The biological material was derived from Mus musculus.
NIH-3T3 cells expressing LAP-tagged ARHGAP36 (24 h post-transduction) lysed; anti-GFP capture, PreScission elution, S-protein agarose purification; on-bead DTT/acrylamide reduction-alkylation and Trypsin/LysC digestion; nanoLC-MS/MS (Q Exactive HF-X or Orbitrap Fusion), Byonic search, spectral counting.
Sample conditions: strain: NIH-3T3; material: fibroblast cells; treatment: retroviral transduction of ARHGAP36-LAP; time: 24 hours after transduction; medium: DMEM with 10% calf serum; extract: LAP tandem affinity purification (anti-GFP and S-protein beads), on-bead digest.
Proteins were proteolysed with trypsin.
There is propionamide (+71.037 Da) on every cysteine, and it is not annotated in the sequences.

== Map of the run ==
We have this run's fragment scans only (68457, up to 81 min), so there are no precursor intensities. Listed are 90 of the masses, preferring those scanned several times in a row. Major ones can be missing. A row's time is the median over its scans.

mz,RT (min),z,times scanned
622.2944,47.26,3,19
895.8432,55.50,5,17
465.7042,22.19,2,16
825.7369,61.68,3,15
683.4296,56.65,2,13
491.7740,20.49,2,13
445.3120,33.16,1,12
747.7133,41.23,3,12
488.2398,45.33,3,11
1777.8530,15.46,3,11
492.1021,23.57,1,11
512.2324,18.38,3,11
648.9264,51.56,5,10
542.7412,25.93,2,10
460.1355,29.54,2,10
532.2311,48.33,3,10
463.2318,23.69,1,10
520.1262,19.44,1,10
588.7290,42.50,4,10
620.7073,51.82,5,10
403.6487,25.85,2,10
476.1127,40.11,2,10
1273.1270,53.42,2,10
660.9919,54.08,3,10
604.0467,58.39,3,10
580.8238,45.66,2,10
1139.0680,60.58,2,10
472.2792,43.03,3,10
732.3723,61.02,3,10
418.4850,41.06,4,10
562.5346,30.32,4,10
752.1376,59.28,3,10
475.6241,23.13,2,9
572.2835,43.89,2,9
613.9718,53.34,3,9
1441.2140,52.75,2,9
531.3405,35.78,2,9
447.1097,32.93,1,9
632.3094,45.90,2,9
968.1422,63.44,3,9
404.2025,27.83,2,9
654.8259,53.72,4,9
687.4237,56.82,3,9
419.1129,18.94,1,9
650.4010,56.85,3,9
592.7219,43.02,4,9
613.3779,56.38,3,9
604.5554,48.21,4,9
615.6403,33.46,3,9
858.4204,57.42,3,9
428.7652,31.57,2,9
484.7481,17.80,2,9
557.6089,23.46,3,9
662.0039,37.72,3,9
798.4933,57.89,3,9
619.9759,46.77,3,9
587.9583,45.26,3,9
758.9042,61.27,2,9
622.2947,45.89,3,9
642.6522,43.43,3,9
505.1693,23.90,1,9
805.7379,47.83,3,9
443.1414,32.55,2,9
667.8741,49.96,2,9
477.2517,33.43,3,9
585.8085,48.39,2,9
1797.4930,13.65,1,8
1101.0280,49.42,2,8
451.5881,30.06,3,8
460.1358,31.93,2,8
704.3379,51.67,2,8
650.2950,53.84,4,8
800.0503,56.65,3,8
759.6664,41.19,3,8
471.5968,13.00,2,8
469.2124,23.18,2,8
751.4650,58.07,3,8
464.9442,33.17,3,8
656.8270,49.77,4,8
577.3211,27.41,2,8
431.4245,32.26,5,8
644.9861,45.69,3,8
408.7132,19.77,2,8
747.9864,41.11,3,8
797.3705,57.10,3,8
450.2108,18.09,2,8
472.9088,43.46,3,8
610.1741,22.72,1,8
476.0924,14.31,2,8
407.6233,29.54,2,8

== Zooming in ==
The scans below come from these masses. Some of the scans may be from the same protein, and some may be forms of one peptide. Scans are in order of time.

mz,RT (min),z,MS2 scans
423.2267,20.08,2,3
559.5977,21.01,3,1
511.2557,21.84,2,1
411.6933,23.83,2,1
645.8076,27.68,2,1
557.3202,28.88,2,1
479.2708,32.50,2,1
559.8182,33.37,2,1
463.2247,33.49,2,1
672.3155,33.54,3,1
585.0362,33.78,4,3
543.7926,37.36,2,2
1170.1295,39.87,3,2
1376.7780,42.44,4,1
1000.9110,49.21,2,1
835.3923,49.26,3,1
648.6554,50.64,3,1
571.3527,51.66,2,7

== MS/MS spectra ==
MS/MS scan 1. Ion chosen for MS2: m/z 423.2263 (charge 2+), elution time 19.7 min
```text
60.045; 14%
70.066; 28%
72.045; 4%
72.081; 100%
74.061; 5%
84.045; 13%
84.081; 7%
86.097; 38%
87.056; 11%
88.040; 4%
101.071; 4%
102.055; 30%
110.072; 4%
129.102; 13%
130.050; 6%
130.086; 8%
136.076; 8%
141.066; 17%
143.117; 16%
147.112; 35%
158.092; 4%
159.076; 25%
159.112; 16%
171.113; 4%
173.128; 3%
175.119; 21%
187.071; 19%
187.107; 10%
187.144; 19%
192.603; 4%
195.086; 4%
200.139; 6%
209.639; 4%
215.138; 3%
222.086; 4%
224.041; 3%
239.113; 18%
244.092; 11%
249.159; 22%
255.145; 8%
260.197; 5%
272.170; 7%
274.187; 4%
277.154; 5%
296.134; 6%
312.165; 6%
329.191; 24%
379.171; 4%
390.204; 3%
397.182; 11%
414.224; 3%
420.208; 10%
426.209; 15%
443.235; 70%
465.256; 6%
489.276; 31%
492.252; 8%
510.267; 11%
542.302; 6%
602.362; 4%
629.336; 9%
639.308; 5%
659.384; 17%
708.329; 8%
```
Rank 1: GEGISQVR
ID confidence: very strong, 99%
Could also be: none
What each peak is:
| m/z | ion |
|---|---|
| 60.045 | imm. S |
| 72.081 | imm. V |
| 84.045 | imm. E-H2O |
| 86.097 | imm. L/I |
| 101.071 | imm. Q |
| 102.055 | imm. E |
| 158.092 | y1-NH3 |
| 159.076 | a2 |
| 175.119 | y1 |
| 187.071 | b2 |
| 244.092 | b3 |
| 274.187 | y2 |
| 414.224 | parent-H2O++ |
| 489.276 | y4 |
| 602.362 | y5 |
| 659.384 | y6 |
Further peaks fit a co-eluting peptide: THGTLESVNGPR (3+, m/z 423.22): b2 239.113, y2 272.170, b3 296.134, y3 329.191, b4 397.182, y4 443.235, b5 510.267, y5 542.302, y6 629.336, b6 639.308

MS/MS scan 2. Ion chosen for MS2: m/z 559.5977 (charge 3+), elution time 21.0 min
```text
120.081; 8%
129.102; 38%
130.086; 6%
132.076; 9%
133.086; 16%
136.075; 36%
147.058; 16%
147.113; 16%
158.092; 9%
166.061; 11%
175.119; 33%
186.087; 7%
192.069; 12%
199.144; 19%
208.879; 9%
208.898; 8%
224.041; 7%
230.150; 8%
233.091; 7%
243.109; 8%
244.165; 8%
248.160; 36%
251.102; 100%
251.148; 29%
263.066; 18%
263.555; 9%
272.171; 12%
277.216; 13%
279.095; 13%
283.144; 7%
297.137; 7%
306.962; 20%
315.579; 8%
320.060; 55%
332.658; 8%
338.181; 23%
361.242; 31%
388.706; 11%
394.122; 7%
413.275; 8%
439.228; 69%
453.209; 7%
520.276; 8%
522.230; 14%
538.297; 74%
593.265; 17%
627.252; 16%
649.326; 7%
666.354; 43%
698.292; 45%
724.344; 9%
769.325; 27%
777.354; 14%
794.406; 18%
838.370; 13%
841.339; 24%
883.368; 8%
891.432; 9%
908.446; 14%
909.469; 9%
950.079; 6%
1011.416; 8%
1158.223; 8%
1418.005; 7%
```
Rank 1: IHSDCAANQQVTYR
ID confidence: very strong, 99%
Could also be: none
What each peak is:
| m/z | ion |
|---|---|
| 136.075 | imm. Y |
| 158.092 | y1-NH3 |
| 175.119 | y1 |
| 186.087 | internal AN |
| 243.109 | internal NQ |
| 251.148 | b2 |
| 338.181 | b3 |
| 388.706 | y6-H2O++ |
| 439.228 | y3 |
| 453.209 | b4 |
| 538.297 | y4 |
| 627.252 | b5 |
| 649.326 | y5-NH3 |
| 666.354 | y5 |
| 698.292 | b6 |
| 769.325 | b7 |
| 794.406 | y6 |
| 883.368 | b8 |
| 891.432 | y7-NH3 |
| 908.446 | y7 |
| 1011.416 | b9 |

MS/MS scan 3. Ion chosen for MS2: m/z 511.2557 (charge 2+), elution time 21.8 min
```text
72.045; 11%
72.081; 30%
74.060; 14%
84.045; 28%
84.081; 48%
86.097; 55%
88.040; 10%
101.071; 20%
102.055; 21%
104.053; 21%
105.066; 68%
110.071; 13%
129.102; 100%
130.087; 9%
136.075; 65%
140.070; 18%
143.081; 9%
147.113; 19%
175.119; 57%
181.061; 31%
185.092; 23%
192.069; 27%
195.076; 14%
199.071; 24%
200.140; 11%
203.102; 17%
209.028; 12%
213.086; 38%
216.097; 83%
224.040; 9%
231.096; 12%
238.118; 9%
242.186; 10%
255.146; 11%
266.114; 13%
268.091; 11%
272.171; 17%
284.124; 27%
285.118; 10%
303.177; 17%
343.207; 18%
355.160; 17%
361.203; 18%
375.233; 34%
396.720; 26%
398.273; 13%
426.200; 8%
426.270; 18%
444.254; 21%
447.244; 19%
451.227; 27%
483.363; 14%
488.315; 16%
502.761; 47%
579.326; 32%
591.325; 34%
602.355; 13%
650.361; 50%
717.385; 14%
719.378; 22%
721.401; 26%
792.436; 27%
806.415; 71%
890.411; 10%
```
Rank 1: SQSQFTAPR
ID confidence: very strong, 99%
Could also be: none
What each peak is:
| m/z | ion |
|---|---|
| 74.060 | imm. T |
| 84.045 | imm. Q-NH3 |
| 101.071 | imm. Q |
| 175.119 | y1 |
| 199.071 | b2-NH3 |
| 216.097 | b2 |
| 255.146 | y2-NH3 |
| 272.171 | y2 |
| 285.118 | b3-H2O |
| 343.207 | y3 |
| 444.254 | y4 |
| 591.325 | y5 |
| 719.378 | y6 |
| 806.415 | y7 |

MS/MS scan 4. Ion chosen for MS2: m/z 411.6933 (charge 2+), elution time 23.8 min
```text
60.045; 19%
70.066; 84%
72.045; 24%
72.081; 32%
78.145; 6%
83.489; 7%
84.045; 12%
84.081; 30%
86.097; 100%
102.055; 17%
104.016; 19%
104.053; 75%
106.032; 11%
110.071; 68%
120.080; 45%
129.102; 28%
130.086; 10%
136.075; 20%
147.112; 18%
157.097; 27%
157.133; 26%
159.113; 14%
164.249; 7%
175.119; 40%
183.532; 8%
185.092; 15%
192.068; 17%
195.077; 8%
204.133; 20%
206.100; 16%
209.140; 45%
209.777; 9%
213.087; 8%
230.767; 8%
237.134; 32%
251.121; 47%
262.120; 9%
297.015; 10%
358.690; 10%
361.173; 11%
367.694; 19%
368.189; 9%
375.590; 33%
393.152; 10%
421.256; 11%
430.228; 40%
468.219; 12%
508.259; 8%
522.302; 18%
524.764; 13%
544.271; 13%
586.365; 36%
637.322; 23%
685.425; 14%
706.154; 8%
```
Rank 1: MFNPEGK
ID confidence: strong, 95%
Could also be: none
What each peak is:
| m/z | ion |
|---|---|
| 70.066 | imm. P |
| 84.045 | imm. E-H2O |
| 84.081 | imm. K-NH3 |
| 102.055 | imm. E |
| 104.053 | imm. M |
| 120.080 | imm. F |
| 129.102 | y1-H2O |
| 130.086 | y1-NH3 |
| 147.112 | y1 |
| 204.133 | y2 |
| 251.121 | a2 |
| 430.228 | y4 |
| 544.271 | y5 |

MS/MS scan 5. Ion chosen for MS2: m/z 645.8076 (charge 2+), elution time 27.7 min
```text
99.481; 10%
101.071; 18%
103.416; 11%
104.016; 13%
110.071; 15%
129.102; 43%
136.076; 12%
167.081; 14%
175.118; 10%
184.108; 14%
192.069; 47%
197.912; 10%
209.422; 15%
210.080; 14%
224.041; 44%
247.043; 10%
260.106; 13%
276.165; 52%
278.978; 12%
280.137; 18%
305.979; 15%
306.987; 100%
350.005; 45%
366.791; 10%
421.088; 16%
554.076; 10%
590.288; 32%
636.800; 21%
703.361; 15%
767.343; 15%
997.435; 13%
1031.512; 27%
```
Rank 1: QMAEQIAQDTR
ID confidence: very strong, 99%
Could also be: none
What each peak is:
| m/z | ion |
|---|---|
| 101.071 | a1 |
| 175.118 | y1 |
| 260.106 | b2 |
| 276.165 | y2 |
| 590.288 | y5 |
| 636.800 | parent-H2O++ |
| 997.435 | b9-H2O |
| 1031.512 | y9 |

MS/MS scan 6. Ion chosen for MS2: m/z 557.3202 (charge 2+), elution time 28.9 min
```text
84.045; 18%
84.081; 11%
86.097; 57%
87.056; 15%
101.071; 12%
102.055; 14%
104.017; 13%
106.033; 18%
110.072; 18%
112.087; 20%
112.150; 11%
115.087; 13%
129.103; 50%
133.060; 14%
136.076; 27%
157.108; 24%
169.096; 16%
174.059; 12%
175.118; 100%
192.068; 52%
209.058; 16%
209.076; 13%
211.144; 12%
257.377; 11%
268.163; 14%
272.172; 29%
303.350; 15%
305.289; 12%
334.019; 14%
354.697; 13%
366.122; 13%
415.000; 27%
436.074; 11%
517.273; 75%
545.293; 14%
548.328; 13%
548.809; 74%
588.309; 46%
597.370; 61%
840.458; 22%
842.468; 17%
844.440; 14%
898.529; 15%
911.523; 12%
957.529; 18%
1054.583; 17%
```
Rank 1: RLVLDENVR
ID confidence: very strong, 99%
Could also be: none
What each peak is:
| m/z | ion |
|---|---|
| 84.045 | imm. E-H2O |
| 86.097 | imm. L/I |
| 87.056 | imm. N |
| 102.055 | imm. E |
| 112.087 | imm. R-NH3 |
| 157.108 | y1-H2O |
| 175.118 | y1 |
| 517.273 | y4 |
| 548.809 | parent-NH3++ |
| 597.370 | b5 |
| 840.458 | b7 |
| 844.440 | y7 |
| 957.529 | y8 |

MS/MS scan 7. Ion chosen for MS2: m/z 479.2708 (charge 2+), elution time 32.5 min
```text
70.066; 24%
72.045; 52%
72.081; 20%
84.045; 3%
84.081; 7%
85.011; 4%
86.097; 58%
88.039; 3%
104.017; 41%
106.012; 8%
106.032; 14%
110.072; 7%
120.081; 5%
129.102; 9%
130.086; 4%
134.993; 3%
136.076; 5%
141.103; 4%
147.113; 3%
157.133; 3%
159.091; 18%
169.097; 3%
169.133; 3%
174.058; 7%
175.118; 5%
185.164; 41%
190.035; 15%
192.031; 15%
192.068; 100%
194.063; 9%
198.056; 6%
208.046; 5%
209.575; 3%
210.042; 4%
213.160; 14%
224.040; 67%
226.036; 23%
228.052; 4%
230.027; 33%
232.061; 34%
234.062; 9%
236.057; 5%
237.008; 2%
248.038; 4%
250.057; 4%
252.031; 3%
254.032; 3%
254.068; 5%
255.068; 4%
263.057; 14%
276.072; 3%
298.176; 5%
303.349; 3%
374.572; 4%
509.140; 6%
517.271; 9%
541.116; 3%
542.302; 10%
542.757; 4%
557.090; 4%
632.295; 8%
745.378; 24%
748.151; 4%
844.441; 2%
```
Against scan 6, this peptide measures about 156.10 Da lighter. Shared peaks include that scan's y1, y4 and y7.
Rank 1: LVLDENVR
ID confidence: very strong, 99%
Could also be: none
What each peak is:
| m/z | ion |
|---|---|
| 72.081 | imm. V |
| 84.045 | imm. E-H2O |
| 86.097 | imm. L/I |
| 88.039 | imm. D |
| 175.118 | y1 |
| 185.164 | a2 |
| 213.160 | b2 |
| 517.271 | y4 |
| 632.295 | y5 |
| 745.378 | y6 |
| 844.441 | y7 |

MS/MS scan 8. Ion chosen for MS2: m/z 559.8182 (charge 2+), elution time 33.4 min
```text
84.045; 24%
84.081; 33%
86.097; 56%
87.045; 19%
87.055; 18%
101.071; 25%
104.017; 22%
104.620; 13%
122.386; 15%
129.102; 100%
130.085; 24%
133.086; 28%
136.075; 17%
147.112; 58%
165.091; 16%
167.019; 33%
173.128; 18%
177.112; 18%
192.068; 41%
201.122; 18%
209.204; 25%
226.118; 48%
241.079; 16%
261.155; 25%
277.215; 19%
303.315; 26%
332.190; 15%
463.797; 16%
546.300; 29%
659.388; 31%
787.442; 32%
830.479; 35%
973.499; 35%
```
Rank 1: RLEFLQANK
ID confidence: very strong, 99%
Could also be: none
What each peak is:
| m/z | ion |
|---|---|
| 84.045 | imm. E-H2O |
| 84.081 | imm. K-NH3 |
| 86.097 | imm. L/I |
| 87.055 | imm. N |
| 101.071 | imm. Q |
| 129.102 | y1-H2O |
| 130.085 | y1-NH3 |
| 147.112 | y1 |
| 261.155 | y2 |
| 332.190 | y3 |
| 546.300 | b4 |
| 659.388 | b5 |
| 787.442 | b6 |

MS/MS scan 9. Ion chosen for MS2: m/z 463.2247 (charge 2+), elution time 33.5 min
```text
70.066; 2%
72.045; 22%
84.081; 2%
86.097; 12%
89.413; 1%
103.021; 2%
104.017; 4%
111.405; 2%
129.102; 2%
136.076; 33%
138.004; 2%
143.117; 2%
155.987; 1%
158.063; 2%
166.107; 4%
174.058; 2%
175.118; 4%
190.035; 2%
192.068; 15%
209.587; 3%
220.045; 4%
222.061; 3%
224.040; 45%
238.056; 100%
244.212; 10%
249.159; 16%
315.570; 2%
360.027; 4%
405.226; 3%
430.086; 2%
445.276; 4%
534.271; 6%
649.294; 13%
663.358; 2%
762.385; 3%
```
Rank 1: YLDEMVR
ID confidence: very strong, 98%
Could also be: none
What each peak is:
| m/z | ion |
|---|---|
| 86.097 | imm. L/I |
| 136.076 | imm. Y |
| 175.118 | y1 |
| 249.159 | a2 |
| 405.226 | y3 |
| 534.271 | y4 |
| 649.294 | y5 |
| 762.385 | y6 |

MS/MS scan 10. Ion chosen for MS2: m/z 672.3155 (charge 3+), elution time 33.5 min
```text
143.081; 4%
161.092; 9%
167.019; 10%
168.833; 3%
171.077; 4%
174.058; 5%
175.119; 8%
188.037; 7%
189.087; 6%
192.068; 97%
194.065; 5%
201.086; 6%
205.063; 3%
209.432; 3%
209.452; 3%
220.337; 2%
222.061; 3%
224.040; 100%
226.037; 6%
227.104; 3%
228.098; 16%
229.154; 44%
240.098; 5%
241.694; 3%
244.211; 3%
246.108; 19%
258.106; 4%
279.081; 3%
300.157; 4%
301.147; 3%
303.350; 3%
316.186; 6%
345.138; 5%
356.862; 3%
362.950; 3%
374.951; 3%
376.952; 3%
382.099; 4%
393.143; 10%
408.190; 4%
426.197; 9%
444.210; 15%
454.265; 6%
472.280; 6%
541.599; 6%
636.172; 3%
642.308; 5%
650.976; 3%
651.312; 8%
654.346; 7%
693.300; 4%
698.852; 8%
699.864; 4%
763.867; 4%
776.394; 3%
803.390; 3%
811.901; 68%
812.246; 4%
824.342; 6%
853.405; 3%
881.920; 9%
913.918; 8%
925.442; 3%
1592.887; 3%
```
Rank 1: TSGM[Oxidation]PEICQEYSGTLRR
ID confidence: strong, 90%
Could also be: none
What each peak is:
| m/z | ion |
|---|---|
| 161.092 | a2 |
| 171.077 | b2-H2O |
| 175.119 | y1 |
| 189.087 | b2 |
| 228.098 | b3-H2O |
| 246.108 | b3 |
| 393.143 | b4 |
| 426.197 | b5-CH4SO |
| 642.308 | y10++ |
| 698.852 | y11++ |
| 803.390 | y13-NH3++ |
| 811.901 | y13++ |

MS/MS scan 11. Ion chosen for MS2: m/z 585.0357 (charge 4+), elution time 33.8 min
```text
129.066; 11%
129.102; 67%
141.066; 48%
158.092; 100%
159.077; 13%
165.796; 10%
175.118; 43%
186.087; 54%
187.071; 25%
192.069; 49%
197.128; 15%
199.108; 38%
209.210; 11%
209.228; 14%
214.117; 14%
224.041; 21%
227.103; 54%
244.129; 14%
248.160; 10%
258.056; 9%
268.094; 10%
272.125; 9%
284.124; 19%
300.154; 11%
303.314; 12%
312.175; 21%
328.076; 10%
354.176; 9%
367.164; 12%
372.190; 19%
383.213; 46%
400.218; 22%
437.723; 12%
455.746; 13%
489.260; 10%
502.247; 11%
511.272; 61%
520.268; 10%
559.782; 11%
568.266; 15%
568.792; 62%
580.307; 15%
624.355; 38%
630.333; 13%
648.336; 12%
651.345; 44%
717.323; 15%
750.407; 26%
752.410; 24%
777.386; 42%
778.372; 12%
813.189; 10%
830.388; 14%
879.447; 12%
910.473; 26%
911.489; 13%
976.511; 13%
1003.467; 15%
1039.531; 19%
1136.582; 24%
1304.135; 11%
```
Rank 1: NAGEIGEMKDGVPEGTQLQAHR
ID confidence: strong, 90%
Could also be: none
What each peak is:
| m/z | ion |
|---|---|
| 158.092 | a2 |
| 175.118 | y1 |
| 186.087 | b2 |
| 272.125 | internal DGV |
| 284.124 | internal PEG |
| 300.154 | internal GEI |
| 312.175 | y2 |
| 383.213 | y3 |
| 400.218 | internal KDGV |
| 455.746 | y8++ |
| 511.272 | y4 |
| 520.268 | y9++ |
| 559.782 | y10-H2O++ |
| 568.792 | y10++ |
| 624.355 | y5 |
| 752.410 | y6 |
| 910.473 | y8 |
| 1039.531 | y9 |
| 1136.582 | y10 |
Further peaks fit a co-eluting peptide: RKFSEEPEVAANFTK (3+, m/z 584.97): y2 248.160, y5 580.307, y6 651.345, y7 750.407, b6 777.386, y9 976.511

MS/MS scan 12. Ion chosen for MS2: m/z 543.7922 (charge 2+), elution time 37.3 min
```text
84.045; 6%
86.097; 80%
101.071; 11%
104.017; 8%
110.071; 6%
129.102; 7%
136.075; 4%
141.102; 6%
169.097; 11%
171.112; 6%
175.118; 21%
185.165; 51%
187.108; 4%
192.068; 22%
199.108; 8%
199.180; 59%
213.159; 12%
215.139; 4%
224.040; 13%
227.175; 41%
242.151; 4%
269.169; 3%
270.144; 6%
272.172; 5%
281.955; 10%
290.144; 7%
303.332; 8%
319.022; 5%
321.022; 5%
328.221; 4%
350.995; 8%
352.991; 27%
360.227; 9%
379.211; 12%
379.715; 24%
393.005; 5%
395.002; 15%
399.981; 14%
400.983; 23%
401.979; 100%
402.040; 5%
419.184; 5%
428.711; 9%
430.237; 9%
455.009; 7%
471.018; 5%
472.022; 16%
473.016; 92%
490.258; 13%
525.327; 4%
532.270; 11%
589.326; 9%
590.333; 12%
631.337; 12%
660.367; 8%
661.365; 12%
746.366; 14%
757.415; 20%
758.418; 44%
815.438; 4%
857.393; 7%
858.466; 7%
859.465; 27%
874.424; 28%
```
Rank 1: VIQDVLEDR
ID confidence: very strong, 99%
Could also be: none
What each peak is:
| m/z | ion |
|---|---|
| 84.045 | imm. E-H2O |
| 86.097 | imm. L/I |
| 101.071 | imm. Q |
| 175.118 | y1 |
| 185.165 | a2 |
| 213.159 | b2 |
| 290.144 | y2 |
| 419.184 | y3 |
| 428.711 | y7-H2O++ |
| 532.270 | y4 |
| 631.337 | y5 |
| 746.366 | y6 |
| 857.393 | y7-NH3 |
| 874.424 | y7 |
Further peaks fit a co-eluting peptide: LITPAVVSER (2+, m/z 542.82): b2 227.175, b3 328.221, y4 490.258, y5 589.326, y6 660.367, y7 757.415, y8 858.466

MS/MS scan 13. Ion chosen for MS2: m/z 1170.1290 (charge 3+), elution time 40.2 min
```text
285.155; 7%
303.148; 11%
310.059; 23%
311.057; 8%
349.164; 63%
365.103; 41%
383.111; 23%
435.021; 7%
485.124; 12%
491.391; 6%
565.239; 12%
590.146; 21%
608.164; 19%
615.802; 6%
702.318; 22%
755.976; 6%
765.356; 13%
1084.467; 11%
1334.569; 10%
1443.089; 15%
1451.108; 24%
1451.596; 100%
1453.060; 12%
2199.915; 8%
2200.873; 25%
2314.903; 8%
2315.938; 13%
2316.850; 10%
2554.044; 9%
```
Rank 1: unassigned

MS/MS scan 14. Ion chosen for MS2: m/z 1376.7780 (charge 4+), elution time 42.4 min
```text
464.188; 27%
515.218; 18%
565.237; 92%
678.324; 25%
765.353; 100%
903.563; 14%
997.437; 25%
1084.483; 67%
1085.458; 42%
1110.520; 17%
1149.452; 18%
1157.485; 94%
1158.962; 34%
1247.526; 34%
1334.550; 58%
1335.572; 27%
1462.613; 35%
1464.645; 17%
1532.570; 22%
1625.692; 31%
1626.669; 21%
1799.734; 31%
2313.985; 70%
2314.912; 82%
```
Rank 1: none found

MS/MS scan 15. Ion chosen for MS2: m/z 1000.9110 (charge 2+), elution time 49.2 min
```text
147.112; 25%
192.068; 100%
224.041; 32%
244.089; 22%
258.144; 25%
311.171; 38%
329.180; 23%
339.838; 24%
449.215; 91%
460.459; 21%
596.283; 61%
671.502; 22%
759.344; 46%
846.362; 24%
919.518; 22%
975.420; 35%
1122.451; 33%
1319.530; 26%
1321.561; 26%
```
Rank 1: EGGLNM[Oxidation]NFM[Oxidation]ESYFCQK
ID confidence: strong, 90%
Could also be: none
What each peak is:
| m/z | ion |
|---|---|
| 147.112 | y1 |
| 244.089 | b3 |
| 258.144 | y2-NH3 |
| 449.215 | y3 |
| 596.283 | y4 |
| 759.344 | y5 |
| 975.420 | y7 |
| 1122.451 | y8 |

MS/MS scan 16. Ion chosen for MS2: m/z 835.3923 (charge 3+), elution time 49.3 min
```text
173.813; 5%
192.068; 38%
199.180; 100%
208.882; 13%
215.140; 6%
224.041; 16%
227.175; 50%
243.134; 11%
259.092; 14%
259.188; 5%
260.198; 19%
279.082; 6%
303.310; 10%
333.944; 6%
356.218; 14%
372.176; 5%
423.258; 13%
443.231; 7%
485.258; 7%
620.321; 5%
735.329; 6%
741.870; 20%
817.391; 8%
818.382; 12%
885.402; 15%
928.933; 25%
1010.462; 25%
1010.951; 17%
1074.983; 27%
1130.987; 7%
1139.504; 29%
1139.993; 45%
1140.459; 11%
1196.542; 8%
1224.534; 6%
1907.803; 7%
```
Rank 1: LLEEYSGDDTRNVEETTEYLK
ID confidence: strong, 90%
Could also be: none
What each peak is:
| m/z | ion |
|---|---|
| 199.180 | a2 |
| 215.140 | internal LE-CO |
| 227.175 | b2 |
| 243.134 | internal LE |
| 259.092 | internal EE |
| 260.198 | y2 |
| 356.218 | b3 |
| 372.176 | internal LEE |
| 423.258 | y3 |
| 485.258 | b4 |
| 741.870 | y12++ |
| 885.402 | y15++ |
| 928.933 | y16++ |
| 1010.462 | y17++ |
| 1074.983 | y18++ |
| 1130.987 | y19-NH3++ |
| 1139.504 | y19++ |

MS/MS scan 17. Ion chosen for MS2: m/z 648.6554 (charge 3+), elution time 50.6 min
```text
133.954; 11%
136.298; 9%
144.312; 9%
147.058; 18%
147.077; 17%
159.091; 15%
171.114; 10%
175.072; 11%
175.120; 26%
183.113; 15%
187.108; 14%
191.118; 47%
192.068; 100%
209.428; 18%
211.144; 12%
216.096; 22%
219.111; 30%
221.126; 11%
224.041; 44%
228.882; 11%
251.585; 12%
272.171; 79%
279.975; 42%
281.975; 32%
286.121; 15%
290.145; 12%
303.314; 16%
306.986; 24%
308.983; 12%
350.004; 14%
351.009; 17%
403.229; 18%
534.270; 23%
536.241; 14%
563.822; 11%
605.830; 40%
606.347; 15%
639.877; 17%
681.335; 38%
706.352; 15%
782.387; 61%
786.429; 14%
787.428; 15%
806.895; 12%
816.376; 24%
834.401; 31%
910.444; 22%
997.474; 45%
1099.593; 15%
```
Rank 1: FASSKDPTISQTFMLDR
ID confidence: very strong, 99%
Could also be: none
What each peak is:
| m/z | ion |
|---|---|
| 175.120 | y1 |
| 191.118 | a2 |
| 219.111 | b2 |
| 290.145 | y2 |
| 403.229 | y3 |
| 534.270 | y4 |
| 681.335 | y5 |
| 782.387 | y6 |
| 816.376 | b8-H2O |
| 834.401 | b8 |
| 910.444 | y7 |
| 997.474 | y8 |

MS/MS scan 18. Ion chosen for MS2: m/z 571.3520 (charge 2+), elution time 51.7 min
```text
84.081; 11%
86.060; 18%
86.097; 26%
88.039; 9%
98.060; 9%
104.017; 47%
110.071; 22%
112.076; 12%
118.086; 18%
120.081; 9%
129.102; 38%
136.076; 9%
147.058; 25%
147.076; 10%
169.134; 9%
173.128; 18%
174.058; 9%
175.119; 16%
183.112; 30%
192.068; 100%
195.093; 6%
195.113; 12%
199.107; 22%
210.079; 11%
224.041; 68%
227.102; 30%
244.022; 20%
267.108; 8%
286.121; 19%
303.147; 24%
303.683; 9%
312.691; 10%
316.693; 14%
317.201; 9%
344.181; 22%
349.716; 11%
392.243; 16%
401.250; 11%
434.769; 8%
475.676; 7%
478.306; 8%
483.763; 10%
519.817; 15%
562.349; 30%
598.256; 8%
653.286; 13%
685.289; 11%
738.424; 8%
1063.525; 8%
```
Rank 1: none found

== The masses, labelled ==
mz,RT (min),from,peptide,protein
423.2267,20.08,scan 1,GEGISQVR,Ccdc59
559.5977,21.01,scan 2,IHSDCAANQQVTYR,"DSG1 of Homo sapiens, a contaminant"
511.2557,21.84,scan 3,SQSQFTAPR,Caprin1
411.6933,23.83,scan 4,MFNPEGK,Gtf3c4
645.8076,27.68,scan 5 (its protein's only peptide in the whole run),QMAEQIAQDTR,Tubgcp6 (rests on one peptide)
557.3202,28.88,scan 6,RLVLDENVR,Ptpmt1
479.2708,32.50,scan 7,LVLDENVR,Ptpmt1
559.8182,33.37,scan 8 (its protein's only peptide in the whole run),RLEFLQANK,Ppp1r15b (rests on one peptide)
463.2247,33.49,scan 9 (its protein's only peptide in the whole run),YLDEMVR,Tgs1 (rests on one peptide)
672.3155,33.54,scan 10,TSGM[Oxidation]PEICQEYSGTLRR,"DSG1 of Homo sapiens, a contaminant"
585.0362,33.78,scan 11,NAGEIGEMKDGVPEGTQLQAHR,a variant or close relative of Ybx3
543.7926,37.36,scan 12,VIQDVLEDR,Iqgap3
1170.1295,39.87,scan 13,unlabelled,-
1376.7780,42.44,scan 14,unlabelled,-
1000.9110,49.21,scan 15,EGGLNM[Oxidation]NFM[Oxidation]ESYFCQK,"DSG1 of Homo sapiens, a contaminant"
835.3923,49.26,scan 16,LLEEYSGDDTRNVEETTEYLK,Utrn
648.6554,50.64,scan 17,FASSKDPTISQTFMLDR,Gtf3c4
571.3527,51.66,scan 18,unlabelled,-

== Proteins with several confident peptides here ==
- Scans 2, 10 and 15: 3 peptides of Desmoglein-1 (DSG1, Q02413, Homo sapiens), a common contaminant. These scans cover residues 73-86, 662-678 and 686-701 of its 1049 residues.
- Scans 4 and 17: 2 peptides of General transcription factor 3C polypeptide 4 (Gtf3c4, Q8BMQ2). These scans cover residues 129-152 of its 817 residues.
- Scans 6 and 7: 2 peptides of Phosphatidylglycerophosphatase and protein-tyrosine phosphatase 1 (Ptpmt1, Q66GT5). These scans cover residues 58-66 of its 193 residues.